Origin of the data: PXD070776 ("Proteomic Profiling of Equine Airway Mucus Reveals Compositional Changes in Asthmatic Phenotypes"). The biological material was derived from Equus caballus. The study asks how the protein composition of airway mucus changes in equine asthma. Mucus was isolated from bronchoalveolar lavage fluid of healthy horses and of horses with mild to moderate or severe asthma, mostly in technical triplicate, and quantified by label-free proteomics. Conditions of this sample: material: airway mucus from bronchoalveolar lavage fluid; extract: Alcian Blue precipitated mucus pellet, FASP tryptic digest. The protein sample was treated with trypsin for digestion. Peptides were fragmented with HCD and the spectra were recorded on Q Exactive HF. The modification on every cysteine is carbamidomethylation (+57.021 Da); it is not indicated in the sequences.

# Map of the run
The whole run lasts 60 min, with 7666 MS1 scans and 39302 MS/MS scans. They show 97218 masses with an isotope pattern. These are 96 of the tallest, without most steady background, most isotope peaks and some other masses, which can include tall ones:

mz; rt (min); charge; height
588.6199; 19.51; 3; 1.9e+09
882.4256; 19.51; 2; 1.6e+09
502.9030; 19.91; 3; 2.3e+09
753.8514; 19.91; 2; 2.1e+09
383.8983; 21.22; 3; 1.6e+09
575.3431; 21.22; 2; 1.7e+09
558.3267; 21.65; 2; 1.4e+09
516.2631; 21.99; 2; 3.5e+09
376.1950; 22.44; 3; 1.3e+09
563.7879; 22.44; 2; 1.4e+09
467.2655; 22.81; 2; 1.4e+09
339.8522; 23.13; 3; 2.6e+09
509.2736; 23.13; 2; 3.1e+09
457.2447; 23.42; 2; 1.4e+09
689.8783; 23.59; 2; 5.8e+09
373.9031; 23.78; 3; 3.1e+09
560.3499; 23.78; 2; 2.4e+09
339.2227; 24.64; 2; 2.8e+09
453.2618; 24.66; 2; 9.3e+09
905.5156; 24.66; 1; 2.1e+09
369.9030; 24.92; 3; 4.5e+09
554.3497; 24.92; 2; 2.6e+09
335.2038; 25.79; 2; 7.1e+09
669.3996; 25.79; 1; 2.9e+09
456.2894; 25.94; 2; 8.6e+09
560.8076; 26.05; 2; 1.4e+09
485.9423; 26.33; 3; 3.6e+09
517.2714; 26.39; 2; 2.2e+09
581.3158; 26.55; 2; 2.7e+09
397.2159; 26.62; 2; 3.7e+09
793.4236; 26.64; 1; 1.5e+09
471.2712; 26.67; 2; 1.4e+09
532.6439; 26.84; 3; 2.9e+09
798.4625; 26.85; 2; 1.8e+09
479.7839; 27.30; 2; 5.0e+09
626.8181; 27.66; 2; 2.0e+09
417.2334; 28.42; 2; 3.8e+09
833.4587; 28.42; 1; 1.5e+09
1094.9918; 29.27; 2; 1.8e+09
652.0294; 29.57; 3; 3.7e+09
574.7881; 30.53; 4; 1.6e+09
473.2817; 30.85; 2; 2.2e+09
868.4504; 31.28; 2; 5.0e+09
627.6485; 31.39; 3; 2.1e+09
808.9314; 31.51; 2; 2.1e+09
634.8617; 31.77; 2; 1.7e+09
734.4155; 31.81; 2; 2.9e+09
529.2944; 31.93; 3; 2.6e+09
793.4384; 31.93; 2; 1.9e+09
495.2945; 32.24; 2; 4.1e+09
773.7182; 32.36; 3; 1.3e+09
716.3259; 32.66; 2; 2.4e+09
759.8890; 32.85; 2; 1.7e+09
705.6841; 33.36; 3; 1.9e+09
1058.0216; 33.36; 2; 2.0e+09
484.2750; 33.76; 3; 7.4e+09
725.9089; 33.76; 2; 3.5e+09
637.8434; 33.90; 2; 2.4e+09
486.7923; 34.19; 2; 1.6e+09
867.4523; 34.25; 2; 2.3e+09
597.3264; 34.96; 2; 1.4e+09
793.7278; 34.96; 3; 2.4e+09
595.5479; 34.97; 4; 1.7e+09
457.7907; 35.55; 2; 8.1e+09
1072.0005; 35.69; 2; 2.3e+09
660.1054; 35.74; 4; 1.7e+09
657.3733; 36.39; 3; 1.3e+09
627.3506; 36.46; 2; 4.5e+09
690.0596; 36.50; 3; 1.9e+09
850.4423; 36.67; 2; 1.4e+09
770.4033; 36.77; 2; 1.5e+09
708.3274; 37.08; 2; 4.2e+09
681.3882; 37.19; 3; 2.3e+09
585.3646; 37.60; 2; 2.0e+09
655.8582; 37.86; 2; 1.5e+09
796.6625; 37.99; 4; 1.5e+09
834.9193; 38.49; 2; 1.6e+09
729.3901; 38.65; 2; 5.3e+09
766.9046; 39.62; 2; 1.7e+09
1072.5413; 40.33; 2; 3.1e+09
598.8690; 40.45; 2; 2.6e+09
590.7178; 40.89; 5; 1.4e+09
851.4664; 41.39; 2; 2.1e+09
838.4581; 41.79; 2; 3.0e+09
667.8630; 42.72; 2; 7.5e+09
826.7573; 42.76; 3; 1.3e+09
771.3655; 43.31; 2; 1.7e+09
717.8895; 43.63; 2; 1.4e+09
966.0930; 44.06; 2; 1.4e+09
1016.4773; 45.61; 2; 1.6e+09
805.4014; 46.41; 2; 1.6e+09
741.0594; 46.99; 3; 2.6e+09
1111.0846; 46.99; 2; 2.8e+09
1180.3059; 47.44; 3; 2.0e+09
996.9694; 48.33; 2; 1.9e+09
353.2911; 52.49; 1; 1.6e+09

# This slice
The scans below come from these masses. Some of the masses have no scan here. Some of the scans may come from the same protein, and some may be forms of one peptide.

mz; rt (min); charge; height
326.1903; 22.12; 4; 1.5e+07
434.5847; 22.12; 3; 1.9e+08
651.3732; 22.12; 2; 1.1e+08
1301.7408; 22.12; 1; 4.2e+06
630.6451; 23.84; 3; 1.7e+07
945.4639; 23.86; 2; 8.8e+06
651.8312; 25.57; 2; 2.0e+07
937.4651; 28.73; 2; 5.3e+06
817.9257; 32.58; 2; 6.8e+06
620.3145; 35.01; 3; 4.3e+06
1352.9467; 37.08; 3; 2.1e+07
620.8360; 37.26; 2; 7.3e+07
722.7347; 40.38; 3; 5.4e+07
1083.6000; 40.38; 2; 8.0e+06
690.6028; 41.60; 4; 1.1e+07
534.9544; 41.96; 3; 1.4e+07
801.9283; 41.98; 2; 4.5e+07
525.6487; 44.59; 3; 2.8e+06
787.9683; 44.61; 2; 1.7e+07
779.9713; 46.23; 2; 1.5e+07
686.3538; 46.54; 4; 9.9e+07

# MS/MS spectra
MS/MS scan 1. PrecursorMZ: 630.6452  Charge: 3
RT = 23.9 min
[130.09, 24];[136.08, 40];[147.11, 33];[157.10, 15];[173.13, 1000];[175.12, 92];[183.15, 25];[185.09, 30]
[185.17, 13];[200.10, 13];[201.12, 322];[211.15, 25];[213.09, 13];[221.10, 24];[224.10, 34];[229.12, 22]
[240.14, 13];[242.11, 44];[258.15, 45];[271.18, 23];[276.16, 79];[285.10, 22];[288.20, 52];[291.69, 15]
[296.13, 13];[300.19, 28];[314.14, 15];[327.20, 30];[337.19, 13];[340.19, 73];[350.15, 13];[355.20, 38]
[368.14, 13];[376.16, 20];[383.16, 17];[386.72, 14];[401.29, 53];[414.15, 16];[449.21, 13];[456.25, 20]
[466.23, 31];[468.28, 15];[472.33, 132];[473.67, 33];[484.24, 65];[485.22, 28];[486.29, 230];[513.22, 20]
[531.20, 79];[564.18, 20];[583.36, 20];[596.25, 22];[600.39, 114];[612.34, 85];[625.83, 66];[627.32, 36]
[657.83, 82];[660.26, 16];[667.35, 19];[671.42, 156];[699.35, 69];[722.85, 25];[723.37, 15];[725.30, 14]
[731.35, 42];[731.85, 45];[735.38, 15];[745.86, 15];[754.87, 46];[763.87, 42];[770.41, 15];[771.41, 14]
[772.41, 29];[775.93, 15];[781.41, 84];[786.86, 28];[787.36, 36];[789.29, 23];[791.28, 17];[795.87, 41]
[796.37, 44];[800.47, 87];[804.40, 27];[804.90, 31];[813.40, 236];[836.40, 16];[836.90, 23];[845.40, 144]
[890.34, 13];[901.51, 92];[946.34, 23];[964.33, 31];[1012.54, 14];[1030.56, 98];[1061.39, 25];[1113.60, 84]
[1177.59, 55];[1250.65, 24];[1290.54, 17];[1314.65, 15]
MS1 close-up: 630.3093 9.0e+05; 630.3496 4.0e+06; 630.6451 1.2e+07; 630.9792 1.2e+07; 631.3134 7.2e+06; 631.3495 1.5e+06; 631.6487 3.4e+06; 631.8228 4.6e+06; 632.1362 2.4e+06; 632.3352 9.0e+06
Peak annotations: [(173.13, "a2+"), (175.12, "y1+"), (200.10, "AQ internal"), (201.12, "b2+"), (229.12, "VE internal"), (271.18, "y2-NH3+"), (285.10, "M(+15.99)H internal"), (288.20, "y2+"), (300.19, "b3+"), (376.16, "VEM(+15.99) internal"), (401.29, "y3+"), (414.15, "EM(+15.99)H internal"), (472.33, "y4+"), (513.22, "VEM(+15.99)H internal"), (583.36, "y5-NH3+"), (600.39, "y5+"), (625.83, "y11-CH4SO++"), (657.83, "y11++"), (671.42, "y6+"), (699.35, "y12-CH4SO++"), (731.35, "y12++"), (731.85, "y12++ 13C"), (763.87, "y13-CH4SO++"), (786.86, "y13-H2O++"), (787.36, "y13-NH3++"), (795.87, "y13++"), (796.37, "b7-CH4SO+"), (800.47, "y7+"), (813.40, "y14-CH4SO++"), (836.40, "y14-H2O++"), (836.90, "y14-NH3++"), (845.40, "y14++"), (901.51, "y8+"), (1012.54, "y9-H2O+"), (1030.56, "y9+"), (1113.60, "y10-CH4SO+"), (1177.59, "y10+"), (1250.65, "y11-CH4SO+"), (1290.54, "b11+"), (1314.65, "y11+")]
What it could be:
* SIVEM(+15.99)HM(+15.99)ETEAQAIIR, very strong
Source protein: Lipid-binding serum glycoprotein N-terminal domain-containing protein (LOC106782421, A0A9L0TF36)

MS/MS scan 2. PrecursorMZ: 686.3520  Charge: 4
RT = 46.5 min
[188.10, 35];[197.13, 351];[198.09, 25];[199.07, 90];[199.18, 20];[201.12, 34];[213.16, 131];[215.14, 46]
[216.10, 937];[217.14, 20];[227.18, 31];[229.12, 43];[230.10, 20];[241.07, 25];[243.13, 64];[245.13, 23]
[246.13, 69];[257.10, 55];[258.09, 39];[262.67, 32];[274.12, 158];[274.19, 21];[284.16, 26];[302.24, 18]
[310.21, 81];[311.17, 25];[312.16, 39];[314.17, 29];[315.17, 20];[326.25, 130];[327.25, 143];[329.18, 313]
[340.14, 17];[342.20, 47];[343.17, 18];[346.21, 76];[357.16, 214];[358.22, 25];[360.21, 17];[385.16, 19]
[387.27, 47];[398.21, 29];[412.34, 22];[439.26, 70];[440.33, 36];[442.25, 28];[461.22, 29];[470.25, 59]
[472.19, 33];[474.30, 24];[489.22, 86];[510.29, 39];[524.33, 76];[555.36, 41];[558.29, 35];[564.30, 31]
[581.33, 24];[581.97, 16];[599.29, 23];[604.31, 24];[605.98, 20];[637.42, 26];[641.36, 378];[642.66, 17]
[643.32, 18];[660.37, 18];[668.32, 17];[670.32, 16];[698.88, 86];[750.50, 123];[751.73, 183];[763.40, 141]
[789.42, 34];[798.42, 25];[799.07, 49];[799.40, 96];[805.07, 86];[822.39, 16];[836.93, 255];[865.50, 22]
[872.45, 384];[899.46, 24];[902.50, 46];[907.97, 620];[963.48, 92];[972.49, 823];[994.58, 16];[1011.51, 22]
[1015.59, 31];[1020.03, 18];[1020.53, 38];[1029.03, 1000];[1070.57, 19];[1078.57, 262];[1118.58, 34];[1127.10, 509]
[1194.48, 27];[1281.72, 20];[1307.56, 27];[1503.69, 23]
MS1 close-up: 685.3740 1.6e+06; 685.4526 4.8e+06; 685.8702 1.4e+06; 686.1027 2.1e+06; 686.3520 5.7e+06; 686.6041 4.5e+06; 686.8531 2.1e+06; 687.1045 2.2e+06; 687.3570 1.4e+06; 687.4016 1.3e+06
Peak annotations: [(188.10, "a2+"), (197.13, "PV internal"), (198.09, "b2-H2O+"), (199.07, "b2-NH3+"), (199.18, "LL-CO internal"), (201.12, "DL-CO internal"), (213.16, "VI internal"), (215.14, "IE-CO internal"), (216.10, "b2+"), (227.18, "LL internal"), (229.12, "DL internal"), (230.10, "CP-CO internal"), (243.13, "IE internal"), (246.13, "LC-CO internal"), (258.09, "CP internal"), (262.67, "y4++"), (274.12, "LC internal"), (274.19, "y2+"), (310.21, "PVI internal"), (311.17, "b3-H2O+"), (312.16, "b3-NH3+"), (314.17, "IEA internal"), (329.18, "b3+"), (342.20, "VIE internal"), (357.16, "CPV internal"), (387.27, "y3+"), (439.26, "PVIE internal"), (461.22, "a4+"), (470.25, "LCPV internal"), (472.19, "b4-NH3+"), (489.22, "b4+"), (510.29, "PVIEA internal"), (524.33, "y4+"), (558.29, "y13+++"), (581.33, "PVIEAA internal"), (581.97, "y14+++"), (637.42, "y5+"), (641.36, "y10++"), (698.88, "y11++"), (750.50, "y6+"), (751.73, "y19+++"), (763.40, "y12++"), (798.42, "b7+"), (805.07, "y20+++"), (836.93, "y13++"), (872.45, "y14++"), (899.46, "y15-NH3++"), (907.97, "y15++"), (963.48, "y16-H2O++"), (972.49, "y16++"), (994.58, "y8+"), (1020.03, "y17-H2O++"), (1020.53, "y17-NH3++"), (1029.03, "y17++"), (1078.57, "y18++"), (1118.58, "y19-NH3++"), (1127.10, "y19++"), (1281.72, "y10+")]
What it could be:
* SQLCPVIEAAFEDMREDLLHLVR selected as M+1, very strong
Source protein: Lipid-binding serum glycoprotein N-terminal domain-containing protein (LOC106782421, A0A9L0TF36)

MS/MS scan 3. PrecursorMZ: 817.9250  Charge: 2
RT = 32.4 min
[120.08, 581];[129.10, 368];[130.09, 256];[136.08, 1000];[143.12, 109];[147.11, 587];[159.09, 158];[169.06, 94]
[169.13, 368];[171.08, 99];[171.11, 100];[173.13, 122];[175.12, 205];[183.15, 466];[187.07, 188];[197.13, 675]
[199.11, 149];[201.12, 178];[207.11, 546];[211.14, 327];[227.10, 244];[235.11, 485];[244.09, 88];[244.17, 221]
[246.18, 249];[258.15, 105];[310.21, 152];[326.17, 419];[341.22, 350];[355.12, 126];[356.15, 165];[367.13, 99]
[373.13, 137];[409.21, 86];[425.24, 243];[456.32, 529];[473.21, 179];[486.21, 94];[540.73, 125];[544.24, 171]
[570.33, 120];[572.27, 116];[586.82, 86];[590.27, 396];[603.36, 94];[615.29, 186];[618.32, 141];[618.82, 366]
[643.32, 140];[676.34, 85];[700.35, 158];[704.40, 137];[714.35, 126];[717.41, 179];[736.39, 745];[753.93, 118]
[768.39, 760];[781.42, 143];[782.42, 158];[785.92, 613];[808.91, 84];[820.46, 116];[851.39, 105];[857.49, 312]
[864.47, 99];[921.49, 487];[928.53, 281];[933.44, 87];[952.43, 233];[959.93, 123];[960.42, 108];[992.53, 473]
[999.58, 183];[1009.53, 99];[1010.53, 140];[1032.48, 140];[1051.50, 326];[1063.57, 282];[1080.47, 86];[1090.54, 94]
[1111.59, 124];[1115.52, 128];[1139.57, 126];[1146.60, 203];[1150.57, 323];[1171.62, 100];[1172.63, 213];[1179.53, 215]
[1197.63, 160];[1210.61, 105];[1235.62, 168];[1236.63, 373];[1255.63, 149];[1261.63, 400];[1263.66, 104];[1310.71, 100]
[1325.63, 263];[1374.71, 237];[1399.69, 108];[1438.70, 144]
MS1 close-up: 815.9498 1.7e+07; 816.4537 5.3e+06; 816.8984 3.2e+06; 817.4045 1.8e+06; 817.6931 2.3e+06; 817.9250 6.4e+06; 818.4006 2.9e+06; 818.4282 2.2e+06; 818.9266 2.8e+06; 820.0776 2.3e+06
Peak annotations: [(120.08, "Imm-F"), (129.10, "y1-H2O+"), (130.09, "y1-NH3+"), (147.11, "y1+"), (169.13, "a2+"), (197.13, "b2+"), (246.18, "y2+"), (310.21, "b3+"), (326.17, "PLD internal"), (425.24, "b4+"), (456.32, "y4+"), (473.21, "PLDM(+15.99) internal"), (544.24, "PLDM(+15.99)A internal"), (572.27, "b5+"), (603.36, "y5+"), (643.32, "b6+"), (714.35, "b7+"), (717.41, "y6+"), (736.39, "y14-CH4SO++"), (768.39, "y14++"), (785.92, "precursor-CH4SO++"), (808.91, "precursor-H2O++"), (857.49, "y8-CH4SO+"), (864.47, "y7+"), (921.49, "y8+"), (928.53, "y9-CH4SO+"), (992.53, "y9+"), (1032.48, "b10+"), (1063.57, "y10+"), (1115.52, "b11-CH4SO+"), (1146.60, "y11-CH4SO+"), (1179.53, "b11+"), (1210.61, "y11+"), (1261.63, "y12-CH4SO+"), (1325.63, "y12+"), (1374.71, "y13-CH4SO+"), (1438.70, "y13+")]
What it could be:
* VPLDM(+15.99)AAGFNM(+15.99)PLVK, very strong
Source protein: Lipid-binding serum glycoprotein N-terminal domain-containing protein (LOC106782421, A0A9L0TF36)

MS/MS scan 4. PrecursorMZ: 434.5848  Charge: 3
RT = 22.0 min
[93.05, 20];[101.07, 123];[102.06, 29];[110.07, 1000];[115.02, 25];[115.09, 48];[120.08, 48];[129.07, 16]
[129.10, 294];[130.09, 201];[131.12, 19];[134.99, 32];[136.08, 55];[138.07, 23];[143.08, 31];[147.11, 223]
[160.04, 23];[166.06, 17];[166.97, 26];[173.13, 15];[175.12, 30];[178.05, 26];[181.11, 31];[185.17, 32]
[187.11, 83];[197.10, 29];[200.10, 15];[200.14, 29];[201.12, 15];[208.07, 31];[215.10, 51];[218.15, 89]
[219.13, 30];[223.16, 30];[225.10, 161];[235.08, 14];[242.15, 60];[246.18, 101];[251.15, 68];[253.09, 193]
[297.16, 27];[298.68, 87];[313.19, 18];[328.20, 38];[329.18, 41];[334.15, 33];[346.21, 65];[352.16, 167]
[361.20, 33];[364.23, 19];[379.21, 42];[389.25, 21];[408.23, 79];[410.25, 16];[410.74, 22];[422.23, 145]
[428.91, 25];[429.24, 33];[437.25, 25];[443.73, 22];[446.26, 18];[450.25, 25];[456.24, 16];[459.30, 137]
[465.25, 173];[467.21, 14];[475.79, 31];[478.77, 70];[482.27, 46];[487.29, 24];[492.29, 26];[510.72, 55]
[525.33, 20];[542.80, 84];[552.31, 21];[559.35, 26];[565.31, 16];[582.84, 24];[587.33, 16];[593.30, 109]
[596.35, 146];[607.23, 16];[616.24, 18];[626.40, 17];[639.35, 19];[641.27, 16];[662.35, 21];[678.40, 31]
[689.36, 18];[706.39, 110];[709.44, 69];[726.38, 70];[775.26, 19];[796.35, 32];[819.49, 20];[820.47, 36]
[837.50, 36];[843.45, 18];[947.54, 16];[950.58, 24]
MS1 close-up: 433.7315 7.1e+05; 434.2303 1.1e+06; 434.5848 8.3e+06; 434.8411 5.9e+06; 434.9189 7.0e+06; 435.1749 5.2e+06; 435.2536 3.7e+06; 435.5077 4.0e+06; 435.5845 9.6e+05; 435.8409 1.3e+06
Peak annotations: [(101.07, "Imm-Q"), (110.07, "Imm-H"), (129.10, "y1-H2O+"), (130.09, "y1-NH3+"), (147.11, "y1+"), (187.11, "DV-CO internal"), (200.10, "QA internal"), (200.14, "y2-H2O+"), (201.12, "y2-NH3+"), (215.10, "DV internal"), (218.15, "y2+"), (223.16, "LH-CO internal"), (225.10, "a2+"), (235.08, "b2-H2O+"), (242.15, "IQ internal"), (251.15, "LH internal"), (253.09, "b2+"), (297.16, "b5++"), (298.68, "y5++"), (313.19, "LQA internal"), (329.18, "y3-NH3+"), (334.15, "b3-H2O+"), (346.21, "y3+"), (352.16, "b3+"), (364.23, "LHL internal"), (379.21, "QLH internal"), (410.74, "y7-NH3++"), (422.23, "b7++"), (428.91, "precursor-NH3+++"), (429.24, "precursor-NH3+++ 13C"), (437.25, "a4+"), (450.25, "HLQA internal"), (456.24, "DVIQ internal"), (459.30, "y4+"), (465.25, "b4+"), (475.79, "y8++"), (478.77, "b8++"), (492.29, "IQLH internal"), (525.33, "y9++"), (542.80, "b9++"), (565.31, "a5+"), (582.84, "y10++"), (593.30, "b5+"), (596.35, "y5+"), (678.40, "a6+"), (689.36, "b6-NH3+"), (706.39, "b6+"), (709.44, "y6+"), (820.47, "y7-NH3+"), (837.50, "y7+"), (843.45, "b7+"), (950.58, "y8+")]
What it could be:
* HDVIQLHLQAK, very strong
Source protein: Lipid-binding serum glycoprotein N-terminal domain-containing protein (LOC106782421, A0A9L0TF36)

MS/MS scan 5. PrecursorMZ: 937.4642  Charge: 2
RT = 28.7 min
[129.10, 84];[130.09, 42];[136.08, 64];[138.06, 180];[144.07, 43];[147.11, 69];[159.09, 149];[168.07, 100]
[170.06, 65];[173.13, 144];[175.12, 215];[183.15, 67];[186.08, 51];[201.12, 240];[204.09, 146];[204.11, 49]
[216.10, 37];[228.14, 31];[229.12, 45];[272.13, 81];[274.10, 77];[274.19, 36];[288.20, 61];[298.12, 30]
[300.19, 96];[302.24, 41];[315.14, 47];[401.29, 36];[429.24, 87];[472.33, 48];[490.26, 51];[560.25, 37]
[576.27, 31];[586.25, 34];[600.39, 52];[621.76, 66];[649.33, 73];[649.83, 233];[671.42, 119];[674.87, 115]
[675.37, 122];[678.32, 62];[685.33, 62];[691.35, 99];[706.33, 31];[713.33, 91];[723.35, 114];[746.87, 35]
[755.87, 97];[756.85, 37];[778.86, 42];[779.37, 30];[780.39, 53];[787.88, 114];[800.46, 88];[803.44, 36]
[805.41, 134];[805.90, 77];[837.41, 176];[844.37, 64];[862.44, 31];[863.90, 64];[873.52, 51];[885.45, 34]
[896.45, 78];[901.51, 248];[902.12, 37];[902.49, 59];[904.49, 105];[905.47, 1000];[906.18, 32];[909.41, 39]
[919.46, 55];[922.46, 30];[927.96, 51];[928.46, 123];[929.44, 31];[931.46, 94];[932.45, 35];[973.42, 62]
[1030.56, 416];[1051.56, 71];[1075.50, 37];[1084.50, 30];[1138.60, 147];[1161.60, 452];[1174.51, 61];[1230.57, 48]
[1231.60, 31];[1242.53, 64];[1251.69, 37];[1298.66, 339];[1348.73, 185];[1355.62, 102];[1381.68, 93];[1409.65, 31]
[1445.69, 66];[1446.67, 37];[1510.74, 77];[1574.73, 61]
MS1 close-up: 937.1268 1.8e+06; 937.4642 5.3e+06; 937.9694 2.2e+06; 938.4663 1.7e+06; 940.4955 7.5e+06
Relative to scan 1, the neutral mass is about 16.00 Da lighter. Shared peaks include scan 1's y2+, y3+, y4+, y5+, y6+, y7+, y8+ and y9+. Moved by the same mass, divided by the ion's charge: scan 1's y10+ to 1161.60, y11+ to 1298.66, y11++ to 649.83, y12++ to 723.35, y13++ to 787.88.
Peak annotations: [(173.13, "a2+"), (175.12, "y1+"), (201.12, "b2+"), (229.12, "VE internal"), (288.20, "y2+"), (300.19, "b3+"), (401.29, "y3+"), (429.24, "b4+"), (472.33, "y4+"), (576.27, "b5+"), (600.39, "y5+"), (649.33, "b6-CH4SO+"), (649.83, "y11++"), (671.42, "y6+"), (685.33, "a6+"), (691.35, "y12-CH4SO++"), (713.33, "b6+"), (723.35, "y12++"), (755.87, "y13-CH4SO++"), (778.86, "y13-H2O++"), (787.88, "y13++"), (800.46, "y7+"), (805.41, "y14-CH4SO++"), (837.41, "y14++"), (844.37, "b7+"), (885.45, "y15-NH3++"), (901.51, "y8+"), (905.47, "precursor-CH4SO++"), (928.46, "precursor-H2O++"), (973.42, "b8+"), (1030.56, "y9+"), (1161.60, "y10+"), (1298.66, "y11+"), (1409.65, "b13-CH4SO+"), (1445.69, "y12+"), (1510.74, "y13-CH4SO+"), (1574.73, "y13+")]
What it could be:
* SIVEM(+15.99)HMETEAQAIIR, very strong
Source protein: Lipid-binding serum glycoprotein N-terminal domain-containing protein (LOC106782421, A0A9L0TF36)

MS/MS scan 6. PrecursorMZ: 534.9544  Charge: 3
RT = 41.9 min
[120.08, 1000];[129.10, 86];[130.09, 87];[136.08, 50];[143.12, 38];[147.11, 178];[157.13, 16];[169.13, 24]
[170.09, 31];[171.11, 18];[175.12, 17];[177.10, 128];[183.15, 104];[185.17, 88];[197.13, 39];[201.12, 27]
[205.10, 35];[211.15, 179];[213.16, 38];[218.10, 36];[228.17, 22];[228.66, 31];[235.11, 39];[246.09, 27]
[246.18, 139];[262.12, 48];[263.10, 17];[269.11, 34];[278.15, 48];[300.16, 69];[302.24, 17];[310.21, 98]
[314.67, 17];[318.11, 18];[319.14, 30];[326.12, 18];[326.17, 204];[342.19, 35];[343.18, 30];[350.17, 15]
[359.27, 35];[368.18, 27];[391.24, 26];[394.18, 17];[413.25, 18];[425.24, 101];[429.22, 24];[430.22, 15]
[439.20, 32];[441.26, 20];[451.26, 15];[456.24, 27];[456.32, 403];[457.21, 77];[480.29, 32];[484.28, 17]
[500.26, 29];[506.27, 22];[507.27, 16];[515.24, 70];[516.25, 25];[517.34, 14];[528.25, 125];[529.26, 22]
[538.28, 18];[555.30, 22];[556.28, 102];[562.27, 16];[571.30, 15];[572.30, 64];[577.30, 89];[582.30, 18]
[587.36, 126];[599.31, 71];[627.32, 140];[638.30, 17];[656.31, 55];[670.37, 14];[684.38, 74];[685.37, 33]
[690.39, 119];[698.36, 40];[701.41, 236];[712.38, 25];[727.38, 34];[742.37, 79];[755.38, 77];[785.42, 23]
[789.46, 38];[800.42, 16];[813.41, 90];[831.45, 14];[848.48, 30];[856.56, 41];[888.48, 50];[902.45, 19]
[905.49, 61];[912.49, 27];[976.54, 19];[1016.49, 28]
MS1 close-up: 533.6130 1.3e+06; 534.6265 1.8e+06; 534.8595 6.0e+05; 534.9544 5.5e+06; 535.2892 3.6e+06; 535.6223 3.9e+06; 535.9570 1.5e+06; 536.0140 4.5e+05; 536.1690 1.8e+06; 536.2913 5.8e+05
Compared with scan 3, this peptide measures about 31.99 Da lighter. Shared peaks include scan 3's b2+, b3+, b4+, y1+, y2+ and y4+.
Peak annotations: [(120.08, "Imm-F"), (129.10, "y1-H2O+"), (130.09, "y1-NH3+"), (147.11, "y1+"), (169.13, "a2+"), (177.10, "GF-CO internal"), (183.15, "PL-CO internal"), (185.17, "LV-CO internal"), (197.13, "b2+"), (205.10, "GF internal"), (211.15, "PL internal"), (213.16, "LV internal"), (218.10, "NM-CO internal"), (228.17, "y2-H2O+"), (228.66, "y4++"), (246.09, "NM internal"), (246.18, "y2+"), (262.12, "FN internal"), (310.21, "b3+"), (318.11, "DMA internal"), (319.14, "GFN internal"), (326.17, "PLD internal"), (342.19, "MPL internal"), (359.27, "y3+"), (425.24, "b4+"), (441.26, "MPLV internal"), (456.32, "y4+"), (457.21, "PLDM internal"), (528.25, "PLDMA internal"), (556.28, "b5+"), (587.36, "y5+"), (627.32, "b6+"), (684.38, "y6-NH3+"), (698.36, "b7+"), (701.41, "y6+"), (727.38, "a8+"), (755.38, "b8+"), (831.45, "y7-NH3+"), (848.48, "y7+"), (888.48, "y8-NH3+"), (902.45, "b9+"), (905.49, "y8+"), (976.54, "y9+"), (1016.49, "b10+")]
What it could be:
* VPLDMAAGFNMPLVK, very strong
Source protein: Lipid-binding serum glycoprotein N-terminal domain-containing protein (LOC106782421, A0A9L0TF36)
Probably co-isolated: HMVFLGGAVLADIMK, 3+, precursor 534.63. Ions: b2+ 269.11, y2+ 278.15, b3+ 368.18, y3+ 391.24, y4+ 506.27, b4+ 515.24, y5+ 577.30, y6+ 690.39, b7+ 742.37, y7+ 789.46, b8+ 813.41, b9+ 912.49

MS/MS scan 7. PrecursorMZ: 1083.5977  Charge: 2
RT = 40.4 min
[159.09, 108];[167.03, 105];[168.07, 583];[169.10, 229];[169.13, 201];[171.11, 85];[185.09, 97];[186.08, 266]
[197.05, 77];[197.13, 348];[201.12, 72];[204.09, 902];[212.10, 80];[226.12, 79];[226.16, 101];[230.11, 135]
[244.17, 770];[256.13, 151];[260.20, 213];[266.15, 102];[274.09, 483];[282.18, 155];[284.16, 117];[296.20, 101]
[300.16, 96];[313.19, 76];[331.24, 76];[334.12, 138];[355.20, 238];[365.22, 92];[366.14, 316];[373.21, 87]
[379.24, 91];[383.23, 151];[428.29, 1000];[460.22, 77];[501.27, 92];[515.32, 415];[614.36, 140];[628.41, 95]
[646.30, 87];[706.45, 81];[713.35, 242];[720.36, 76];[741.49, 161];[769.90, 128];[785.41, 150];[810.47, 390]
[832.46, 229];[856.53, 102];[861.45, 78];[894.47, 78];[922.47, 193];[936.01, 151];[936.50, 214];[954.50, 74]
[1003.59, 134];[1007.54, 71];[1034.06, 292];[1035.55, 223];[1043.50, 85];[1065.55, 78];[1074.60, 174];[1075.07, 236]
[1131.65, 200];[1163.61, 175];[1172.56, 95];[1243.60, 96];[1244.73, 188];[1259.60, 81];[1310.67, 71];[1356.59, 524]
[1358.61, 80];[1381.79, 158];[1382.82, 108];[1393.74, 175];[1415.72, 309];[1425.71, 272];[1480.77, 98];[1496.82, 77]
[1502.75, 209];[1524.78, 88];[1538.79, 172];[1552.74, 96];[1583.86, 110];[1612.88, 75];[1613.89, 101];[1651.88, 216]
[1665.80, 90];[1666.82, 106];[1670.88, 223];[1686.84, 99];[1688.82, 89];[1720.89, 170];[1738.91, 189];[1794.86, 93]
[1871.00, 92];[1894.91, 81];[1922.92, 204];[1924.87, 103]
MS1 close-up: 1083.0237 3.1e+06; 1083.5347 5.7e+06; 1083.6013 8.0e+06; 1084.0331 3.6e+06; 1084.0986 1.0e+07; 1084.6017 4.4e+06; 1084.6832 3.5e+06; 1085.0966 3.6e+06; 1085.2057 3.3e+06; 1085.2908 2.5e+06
Peak annotations: [(169.10, "PA internal"), (169.13, "a2+"), (185.09, "SP internal"), (197.13, "b2+"), (201.12, "SL internal"), (256.13, "SPA internal"), (260.20, "y2+"), (266.15, "PVS-H2O internal"), (282.18, "PAI internal"), (284.16, "PVS internal"), (296.20, "b3+"), (331.24, "y3+"), (365.22, "b4-H2O+"), (383.23, "b4+"), (428.29, "y4+"), (515.32, "y5+"), (614.36, "y11-NH3++"), (628.41, "y6+"), (713.35, "b13++"), (741.49, "y7+"), (769.90, "b14++"), (785.41, "b8+"), (856.53, "y8+"), (861.45, "b16-NH3++"), (894.47, "a9+"), (922.47, "b9+"), (936.01, "y17++"), (936.50, "y17++ 13C"), (1003.59, "y9+"), (1034.06, "y19++"), (1035.55, "b10+"), (1074.60, "precursor-H2O++"), (1131.65, "y10+"), (1163.61, "b11+"), (1244.73, "y11+"), (1310.67, "b12+"), (1381.79, "y12+"), (1425.71, "b13+"), (1496.82, "y13+"), (1538.79, "b14+"), (1583.86, "y14+"), (1651.88, "b15+"), (1670.88, "y15+"), (1720.89, "b16-H2O+"), (1738.91, "b16+"), (1871.00, "y17+")]
What it could be:
* VPVSLSSDHLQFDLLSPAIK, very strong
Source protein: Lipid-binding serum glycoprotein N-terminal domain-containing protein (LOC106782421, A0A9L0TF36)

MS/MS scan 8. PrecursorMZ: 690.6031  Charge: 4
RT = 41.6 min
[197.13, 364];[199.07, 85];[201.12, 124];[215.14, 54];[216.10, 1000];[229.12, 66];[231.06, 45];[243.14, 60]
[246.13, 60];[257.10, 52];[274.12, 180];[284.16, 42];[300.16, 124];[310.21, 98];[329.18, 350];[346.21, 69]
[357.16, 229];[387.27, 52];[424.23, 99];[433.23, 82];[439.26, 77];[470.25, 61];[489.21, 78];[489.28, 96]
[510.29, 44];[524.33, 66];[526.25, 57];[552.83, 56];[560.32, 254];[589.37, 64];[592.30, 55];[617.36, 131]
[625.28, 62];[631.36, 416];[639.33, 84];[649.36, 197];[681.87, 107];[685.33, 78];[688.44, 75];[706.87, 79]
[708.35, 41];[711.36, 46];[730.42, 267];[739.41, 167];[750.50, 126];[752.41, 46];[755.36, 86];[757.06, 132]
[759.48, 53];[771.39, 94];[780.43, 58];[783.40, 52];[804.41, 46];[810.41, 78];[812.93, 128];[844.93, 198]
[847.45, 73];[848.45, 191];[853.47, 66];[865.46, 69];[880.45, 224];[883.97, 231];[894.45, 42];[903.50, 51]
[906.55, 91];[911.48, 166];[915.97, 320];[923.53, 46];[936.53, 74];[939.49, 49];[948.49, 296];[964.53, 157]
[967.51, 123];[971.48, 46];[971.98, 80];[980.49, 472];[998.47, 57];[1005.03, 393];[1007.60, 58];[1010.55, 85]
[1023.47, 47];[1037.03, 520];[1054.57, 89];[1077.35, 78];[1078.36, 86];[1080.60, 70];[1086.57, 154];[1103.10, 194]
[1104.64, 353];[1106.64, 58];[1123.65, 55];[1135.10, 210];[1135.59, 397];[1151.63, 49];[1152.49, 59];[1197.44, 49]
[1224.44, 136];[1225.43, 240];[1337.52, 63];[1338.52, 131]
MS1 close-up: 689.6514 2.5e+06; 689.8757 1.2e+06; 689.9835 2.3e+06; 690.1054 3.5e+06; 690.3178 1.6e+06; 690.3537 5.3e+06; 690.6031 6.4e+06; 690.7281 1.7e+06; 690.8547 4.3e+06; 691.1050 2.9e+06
Peak annotations: [(199.07, "b2-NH3+"), (216.10, "b2+"), (310.21, "PVI internal"), (329.18, "b3+"), (357.16, "CPV internal"), (387.27, "y3+"), (439.26, "PVIE internal"), (489.21, "b4+"), (510.29, "PVIEA internal"), (524.33, "y4+"), (617.36, "y10-CH4SO++"), (649.36, "y10++"), (685.33, "b6+"), (706.87, "y11++"), (750.50, "y6+"), (757.06, "y19+++"), (771.39, "y12++"), (810.41, "y20+++"), (812.93, "y13-CH4SO++"), (844.93, "y13++"), (848.45, "y14-CH4SO++"), (880.45, "y14++"), (883.97, "y15-CH4SO++"), (915.97, "y15++"), (948.49, "y16-CH4SO++"), (971.48, "y16-H2O++"), (971.98, "y16-NH3++"), (980.49, "y16++"), (1005.03, "y17-CH4SO++"), (1037.03, "y17++"), (1054.57, "y18-CH4SO++"), (1086.57, "y18++"), (1135.10, "y19++")]
What it could be:
* SQLCPVIEAAFEDM(+15.99)REDLLHLVR selected as M+2, very strong
Source protein: Lipid-binding serum glycoprotein N-terminal domain-containing protein (LOC106782421, A0A9L0TF36)

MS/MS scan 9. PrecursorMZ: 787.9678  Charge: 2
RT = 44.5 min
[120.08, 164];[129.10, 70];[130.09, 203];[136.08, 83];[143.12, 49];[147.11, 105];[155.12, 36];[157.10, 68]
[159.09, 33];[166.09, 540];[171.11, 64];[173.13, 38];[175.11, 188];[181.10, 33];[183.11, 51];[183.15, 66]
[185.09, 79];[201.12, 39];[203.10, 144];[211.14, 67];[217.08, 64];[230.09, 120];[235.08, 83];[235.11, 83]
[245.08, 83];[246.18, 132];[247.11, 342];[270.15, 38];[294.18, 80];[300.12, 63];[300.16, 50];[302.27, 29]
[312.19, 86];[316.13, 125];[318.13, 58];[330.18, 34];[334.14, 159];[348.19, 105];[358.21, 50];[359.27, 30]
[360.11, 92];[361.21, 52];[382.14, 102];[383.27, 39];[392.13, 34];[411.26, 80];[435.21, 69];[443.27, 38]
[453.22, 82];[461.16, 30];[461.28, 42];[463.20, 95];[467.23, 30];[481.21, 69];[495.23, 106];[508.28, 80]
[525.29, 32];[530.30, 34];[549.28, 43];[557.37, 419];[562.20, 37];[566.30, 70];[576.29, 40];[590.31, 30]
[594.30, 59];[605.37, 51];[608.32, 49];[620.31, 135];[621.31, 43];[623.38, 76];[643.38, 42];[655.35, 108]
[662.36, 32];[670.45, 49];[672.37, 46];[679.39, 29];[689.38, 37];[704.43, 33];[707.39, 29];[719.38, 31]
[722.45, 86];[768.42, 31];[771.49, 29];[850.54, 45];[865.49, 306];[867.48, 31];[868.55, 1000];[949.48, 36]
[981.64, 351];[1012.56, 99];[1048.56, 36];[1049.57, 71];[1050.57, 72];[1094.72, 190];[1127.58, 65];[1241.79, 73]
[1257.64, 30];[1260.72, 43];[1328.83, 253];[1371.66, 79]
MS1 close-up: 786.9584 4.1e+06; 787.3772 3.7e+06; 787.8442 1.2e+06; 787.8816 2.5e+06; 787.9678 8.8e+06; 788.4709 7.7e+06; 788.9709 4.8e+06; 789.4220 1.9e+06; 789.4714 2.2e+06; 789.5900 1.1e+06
Peak annotations: [(120.08, "Imm-F"), (129.10, "y1-H2O+"), (130.09, "y1-NH3+"), (147.11, "y1+"), (183.11, "b2-CH4SO+"), (183.15, "LP-CO internal"), (211.14, "LP internal"), (235.08, "M(+15.99)S internal"), (235.11, "SF internal"), (246.18, "y2+"), (247.11, "b2+"), (270.15, "b3-CH4SO+"), (294.18, "LPT-H2O internal"), (312.19, "LPT internal"), (316.13, "b3-H2O+"), (330.18, "SFL-H2O internal"), (334.14, "b3+"), (348.19, "SFL internal"), (359.27, "y3+"), (382.14, "M(+15.99)SF internal"), (411.26, "PTLV internal"), (453.22, "a4+"), (461.28, "SFLL internal"), (463.20, "b4-H2O+"), (481.21, "b4+"), (495.23, "M(+15.99)SFL internal"), (530.30, "b5-CH4SO+"), (557.37, "y5+"), (566.30, "a5+"), (576.29, "b5-H2O+"), (594.30, "b5+"), (623.38, "PTLPTL internal"), (643.38, "b6-CH4SO+"), (670.45, "y6+"), (679.39, "a6+"), (689.38, "b6-H2O+"), (707.39, "b6+"), (850.54, "y8-H2O+"), (868.55, "y8+"), (981.64, "y9+"), (1094.72, "y10+"), (1241.79, "y11+"), (1328.83, "y12+")]
What it could be:
* VM(+15.99)SFLLPTLPTLVK, very strong
Source protein: Lipid-binding serum glycoprotein N-terminal domain-containing protein (LOC106782421, A0A9L0TF36)
Probably co-isolated: TTDEDFPLFFDVK, 2+, precursor 787.38. Ions: b2+ 203.10, b3+ 318.13, y3+ 361.21, y4+ 508.28, b5+ 562.20, y5+ 655.35, y7+ 865.49, y8+ 1012.56, y9+ 1127.58, y11+ 1371.66

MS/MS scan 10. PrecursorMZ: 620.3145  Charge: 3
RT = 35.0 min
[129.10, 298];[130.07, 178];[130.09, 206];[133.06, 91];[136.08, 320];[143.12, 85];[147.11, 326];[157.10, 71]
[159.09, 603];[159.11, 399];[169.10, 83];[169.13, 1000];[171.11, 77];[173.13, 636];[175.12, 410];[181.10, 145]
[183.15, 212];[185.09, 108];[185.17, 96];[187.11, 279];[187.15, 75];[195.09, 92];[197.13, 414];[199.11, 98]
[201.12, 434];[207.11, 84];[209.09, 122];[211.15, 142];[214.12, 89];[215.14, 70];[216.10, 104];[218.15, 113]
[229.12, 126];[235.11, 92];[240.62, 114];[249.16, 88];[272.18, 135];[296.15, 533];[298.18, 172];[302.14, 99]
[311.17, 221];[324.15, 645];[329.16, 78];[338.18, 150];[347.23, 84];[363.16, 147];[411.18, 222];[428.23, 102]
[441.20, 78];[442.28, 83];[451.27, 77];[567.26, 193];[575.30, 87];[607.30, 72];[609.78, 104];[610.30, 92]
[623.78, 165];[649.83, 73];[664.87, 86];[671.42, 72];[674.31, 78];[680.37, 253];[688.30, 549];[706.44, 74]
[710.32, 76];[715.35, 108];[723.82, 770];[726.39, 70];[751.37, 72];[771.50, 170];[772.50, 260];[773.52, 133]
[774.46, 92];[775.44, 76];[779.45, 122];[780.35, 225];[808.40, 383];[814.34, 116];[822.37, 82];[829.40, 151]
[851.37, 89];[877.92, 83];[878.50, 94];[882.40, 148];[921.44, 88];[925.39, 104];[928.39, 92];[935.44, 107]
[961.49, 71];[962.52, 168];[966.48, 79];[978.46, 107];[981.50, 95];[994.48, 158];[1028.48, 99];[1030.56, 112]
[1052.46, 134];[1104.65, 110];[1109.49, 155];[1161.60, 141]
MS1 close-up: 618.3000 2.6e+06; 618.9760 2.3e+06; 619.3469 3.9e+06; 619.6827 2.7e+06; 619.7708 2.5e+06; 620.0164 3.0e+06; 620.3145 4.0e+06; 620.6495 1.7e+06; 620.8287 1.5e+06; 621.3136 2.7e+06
Peak annotations: [(173.13, "a2+"), (175.12, "y1+"), (201.12, "b2+"), (649.83, "y11++"), (829.40, "y14++"), (1030.56, "y9+"), (1161.60, "y10+")]
What it could be:
* SIVEMHMETEAQAIIR selected as M+1, moderate
Source protein: Lipid-binding serum glycoprotein N-terminal domain-containing protein (LOC106782421, A0A9L0TF36), if the peptide is right

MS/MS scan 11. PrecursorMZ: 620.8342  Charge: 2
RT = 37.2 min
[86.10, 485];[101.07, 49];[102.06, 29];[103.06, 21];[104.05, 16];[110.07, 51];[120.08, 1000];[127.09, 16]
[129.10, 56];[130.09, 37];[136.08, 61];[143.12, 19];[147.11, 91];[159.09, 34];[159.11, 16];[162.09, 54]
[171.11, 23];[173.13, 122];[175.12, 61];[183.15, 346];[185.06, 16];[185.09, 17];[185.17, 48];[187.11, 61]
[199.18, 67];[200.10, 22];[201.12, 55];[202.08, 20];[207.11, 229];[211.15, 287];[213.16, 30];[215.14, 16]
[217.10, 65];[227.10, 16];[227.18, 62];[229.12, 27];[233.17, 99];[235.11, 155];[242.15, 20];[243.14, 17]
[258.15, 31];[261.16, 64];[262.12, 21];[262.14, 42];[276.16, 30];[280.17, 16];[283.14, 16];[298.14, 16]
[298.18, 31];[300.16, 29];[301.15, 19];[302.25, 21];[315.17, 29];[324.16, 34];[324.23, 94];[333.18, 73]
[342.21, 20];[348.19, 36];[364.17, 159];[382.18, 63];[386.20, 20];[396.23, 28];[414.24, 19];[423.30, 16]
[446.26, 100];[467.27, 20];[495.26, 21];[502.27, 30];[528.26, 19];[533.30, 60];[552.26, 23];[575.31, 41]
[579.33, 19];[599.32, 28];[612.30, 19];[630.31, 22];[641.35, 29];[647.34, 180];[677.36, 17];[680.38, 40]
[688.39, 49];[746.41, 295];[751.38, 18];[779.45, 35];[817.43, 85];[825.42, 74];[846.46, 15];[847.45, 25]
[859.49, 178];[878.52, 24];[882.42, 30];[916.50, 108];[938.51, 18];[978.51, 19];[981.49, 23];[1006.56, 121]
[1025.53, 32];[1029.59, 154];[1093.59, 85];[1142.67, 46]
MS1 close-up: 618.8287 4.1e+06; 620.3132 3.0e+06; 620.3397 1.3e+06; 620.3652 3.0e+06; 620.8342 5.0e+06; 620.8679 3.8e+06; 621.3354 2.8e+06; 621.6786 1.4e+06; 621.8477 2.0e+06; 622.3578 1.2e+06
Peak annotations: [(86.10, "Imm-L/I"), (120.08, "Imm-F"), (129.10, "y1-H2O+"), (130.09, "y1-NH3+"), (147.11, "y1+"), (173.13, "SL-CO internal"), (185.17, "LV-CO internal"), (201.12, "SL internal"), (202.08, "NS internal"), (207.11, "a2+"), (213.16, "LV internal"), (217.10, "b2-H2O+"), (233.17, "FL-CO internal"), (235.11, "b2+"), (258.15, "y5-H2O++"), (261.16, "FL internal"), (283.14, "VNS-H2O internal"), (301.15, "VNS internal"), (315.17, "y3-H2O+"), (333.18, "y3+"), (348.19, "SFL internal"), (364.17, "b3-H2O+"), (382.18, "b3+"), (386.20, "NSLA internal"), (414.24, "LVNS internal"), (446.26, "y4+"), (467.27, "a4+"), (495.26, "b4+"), (533.30, "y5+"), (630.31, "y6-NH3+"), (647.34, "y6+"), (746.41, "y7+"), (859.49, "y8+"), (1006.56, "y9+"), (1093.59, "y10+")]
What it could be:
* FSFLVNSLADK, very strong
Source protein: Lipid-binding serum glycoprotein N-terminal domain-containing protein (LOC106782421, A0A9L0TF36)

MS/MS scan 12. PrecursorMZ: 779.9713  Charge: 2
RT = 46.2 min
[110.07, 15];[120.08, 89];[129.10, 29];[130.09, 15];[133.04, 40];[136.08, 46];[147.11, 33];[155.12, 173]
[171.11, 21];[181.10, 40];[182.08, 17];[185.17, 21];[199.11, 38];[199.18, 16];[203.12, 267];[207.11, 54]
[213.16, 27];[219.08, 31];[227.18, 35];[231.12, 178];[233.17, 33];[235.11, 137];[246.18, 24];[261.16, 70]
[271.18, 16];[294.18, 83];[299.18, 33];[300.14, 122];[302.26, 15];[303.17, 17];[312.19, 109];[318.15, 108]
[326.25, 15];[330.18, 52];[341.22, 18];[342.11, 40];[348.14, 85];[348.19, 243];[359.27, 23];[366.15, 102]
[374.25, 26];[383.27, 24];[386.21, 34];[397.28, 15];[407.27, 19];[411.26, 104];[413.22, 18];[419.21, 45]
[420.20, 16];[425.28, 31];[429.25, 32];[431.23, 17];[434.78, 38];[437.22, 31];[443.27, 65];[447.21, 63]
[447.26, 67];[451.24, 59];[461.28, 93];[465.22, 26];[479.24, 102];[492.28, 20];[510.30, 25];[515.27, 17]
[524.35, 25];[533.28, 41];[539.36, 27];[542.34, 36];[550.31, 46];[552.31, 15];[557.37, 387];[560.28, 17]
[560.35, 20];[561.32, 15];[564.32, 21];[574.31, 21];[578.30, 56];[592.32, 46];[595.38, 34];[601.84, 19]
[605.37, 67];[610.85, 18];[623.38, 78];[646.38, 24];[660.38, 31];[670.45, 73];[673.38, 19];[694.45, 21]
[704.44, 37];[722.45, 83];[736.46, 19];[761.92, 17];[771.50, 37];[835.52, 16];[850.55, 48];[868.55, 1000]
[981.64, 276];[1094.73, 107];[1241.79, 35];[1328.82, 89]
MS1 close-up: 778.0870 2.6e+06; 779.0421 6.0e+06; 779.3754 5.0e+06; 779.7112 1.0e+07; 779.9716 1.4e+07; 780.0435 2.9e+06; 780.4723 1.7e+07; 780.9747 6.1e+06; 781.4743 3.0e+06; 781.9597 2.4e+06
Compared with scan 9, this peptide measures about 15.99 Da lighter. The peaks in common include that scan's y3+, y5+, y6+, y8+, y9+, y10+, y11+ and y12+. Shifted by that mass: scan 9's b2+ to 231.12, b3+ to 318.15, b4+ to 465.22, b5+ to 578.30.
Peak annotations: [(120.08, "Imm-F"), (129.10, "y1-H2O+"), (130.09, "y1-NH3+"), (147.11, "y1+"), (171.11, "PT-CO internal"), (181.10, "PT-H2O internal"), (185.17, "LV-CO internal"), (199.11, "PT internal"), (199.18, "LL-CO internal"), (203.12, "a2+"), (207.11, "SF-CO internal"), (213.16, "LV internal"), (219.08, "MS internal"), (227.18, "LL internal"), (231.12, "b2+"), (233.17, "FL-CO internal"), (235.11, "SF internal"), (246.18, "y2+"), (261.16, "FL internal"), (294.18, "LPT-H2O internal"), (300.14, "b3-H2O+"), (312.19, "LPT internal"), (318.15, "b3+"), (330.18, "SFL-H2O internal"), (348.14, "MSF-H2O internal"), (348.19, "SFL internal"), (359.27, "y3+"), (366.15, "MSF internal"), (374.25, "FLL internal"), (411.26, "PTLV internal"), (425.28, "LLPT internal"), (434.78, "y8++"), (437.22, "a4+"), (447.21, "b4-H2O+"), (461.28, "SFLL internal"), (465.22, "b4+"), (479.24, "MSFL internal"), (539.36, "y5-H2O+"), (550.31, "a5+"), (557.37, "y5+"), (578.30, "b5+"), (623.38, "PTLPTL internal"), (670.45, "y6+"), (673.38, "b6-H2O+"), (771.50, "y7+"), (850.55, "y8-H2O+"), (868.55, "y8+"), (981.64, "y9+"), (1094.73, "y10+"), (1241.79, "y11+"), (1328.82, "y12+")]
What it could be:
* VMSFLLPTLPTLVK, very strong
Source protein: Lipid-binding serum glycoprotein N-terminal domain-containing protein (LOC106782421, A0A9L0TF36)

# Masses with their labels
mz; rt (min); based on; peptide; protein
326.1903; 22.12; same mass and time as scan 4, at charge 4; HDVIQLHLQAK; Lipid-binding serum glycoprotein N-terminal domain-containing protein (A0A9L0TF36)
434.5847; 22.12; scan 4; HDVIQLHLQAK; Lipid-binding serum glycoprotein N-terminal domain-containing protein (A0A9L0TF36)
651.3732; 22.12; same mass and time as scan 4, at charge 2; HDVIQLHLQAK; Lipid-binding serum glycoprotein N-terminal domain-containing protein (A0A9L0TF36)
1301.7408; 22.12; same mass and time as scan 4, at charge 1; HDVIQLHLQAK; Lipid-binding serum glycoprotein N-terminal domain-containing protein (A0A9L0TF36)
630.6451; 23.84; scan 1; SIVEM(+15.99)HM(+15.99)ETEAQAIIR; Lipid-binding serum glycoprotein N-terminal domain-containing protein (A0A9L0TF36)
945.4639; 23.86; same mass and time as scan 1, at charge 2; SIVEM(+15.99)HM(+15.99)ETEAQAIIR; Lipid-binding serum glycoprotein N-terminal domain-containing protein (A0A9L0TF36)
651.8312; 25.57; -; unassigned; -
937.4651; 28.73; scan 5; SIVEM(+15.99)HMETEAQAIIR; Lipid-binding serum glycoprotein N-terminal domain-containing protein (A0A9L0TF36)
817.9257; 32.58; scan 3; VPLDM(+15.99)AAGFNM(+15.99)PLVK; Lipid-binding serum glycoprotein N-terminal domain-containing protein (A0A9L0TF36)
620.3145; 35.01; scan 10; SIVEMHMETEAQAIIR selected as M+1 (uncertain); Lipid-binding serum glycoprotein N-terminal domain-containing protein (A0A9L0TF36), if the peptide is right
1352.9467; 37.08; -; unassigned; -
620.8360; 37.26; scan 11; FSFLVNSLADK; Lipid-binding serum glycoprotein N-terminal domain-containing protein (A0A9L0TF36)
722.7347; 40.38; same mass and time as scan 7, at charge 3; VPVSLSSDHLQFDLLSPAIK; Lipid-binding serum glycoprotein N-terminal domain-containing protein (A0A9L0TF36)
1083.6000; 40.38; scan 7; VPVSLSSDHLQFDLLSPAIK; Lipid-binding serum glycoprotein N-terminal domain-containing protein (A0A9L0TF36)
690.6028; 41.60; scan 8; SQLCPVIEAAFEDM(+15.99)REDLLHLVR selected as M+2; Lipid-binding serum glycoprotein N-terminal domain-containing protein (A0A9L0TF36)
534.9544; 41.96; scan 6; VPLDMAAGFNMPLVK; Lipid-binding serum glycoprotein N-terminal domain-containing protein (A0A9L0TF36)
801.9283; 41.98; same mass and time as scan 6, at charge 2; VPLDMAAGFNMPLVK; Lipid-binding serum glycoprotein N-terminal domain-containing protein (A0A9L0TF36)
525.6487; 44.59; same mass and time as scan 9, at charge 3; VM(+15.99)SFLLPTLPTLVK; Lipid-binding serum glycoprotein N-terminal domain-containing protein (A0A9L0TF36)
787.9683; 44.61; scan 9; VM(+15.99)SFLLPTLPTLVK; Lipid-binding serum glycoprotein N-terminal domain-containing protein (A0A9L0TF36)
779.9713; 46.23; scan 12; VMSFLLPTLPTLVK; Lipid-binding serum glycoprotein N-terminal domain-containing protein (A0A9L0TF36)
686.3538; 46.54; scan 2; SQLCPVIEAAFEDMREDLLHLVR selected as M+1; Lipid-binding serum glycoprotein N-terminal domain-containing protein (A0A9L0TF36)

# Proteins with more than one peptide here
- Scans 1, 2, 3, 4, 5, 6, 7, 8, 9, 11 and 12: 7 peptides of Lipid-binding serum glycoprotein N-terminal domain-containing protein (LOC106782421, A0A9L0TF36). These scans cover residues 111-141, 171-218 and 220-250 of its 474 residues. Scan 10 may belong here too.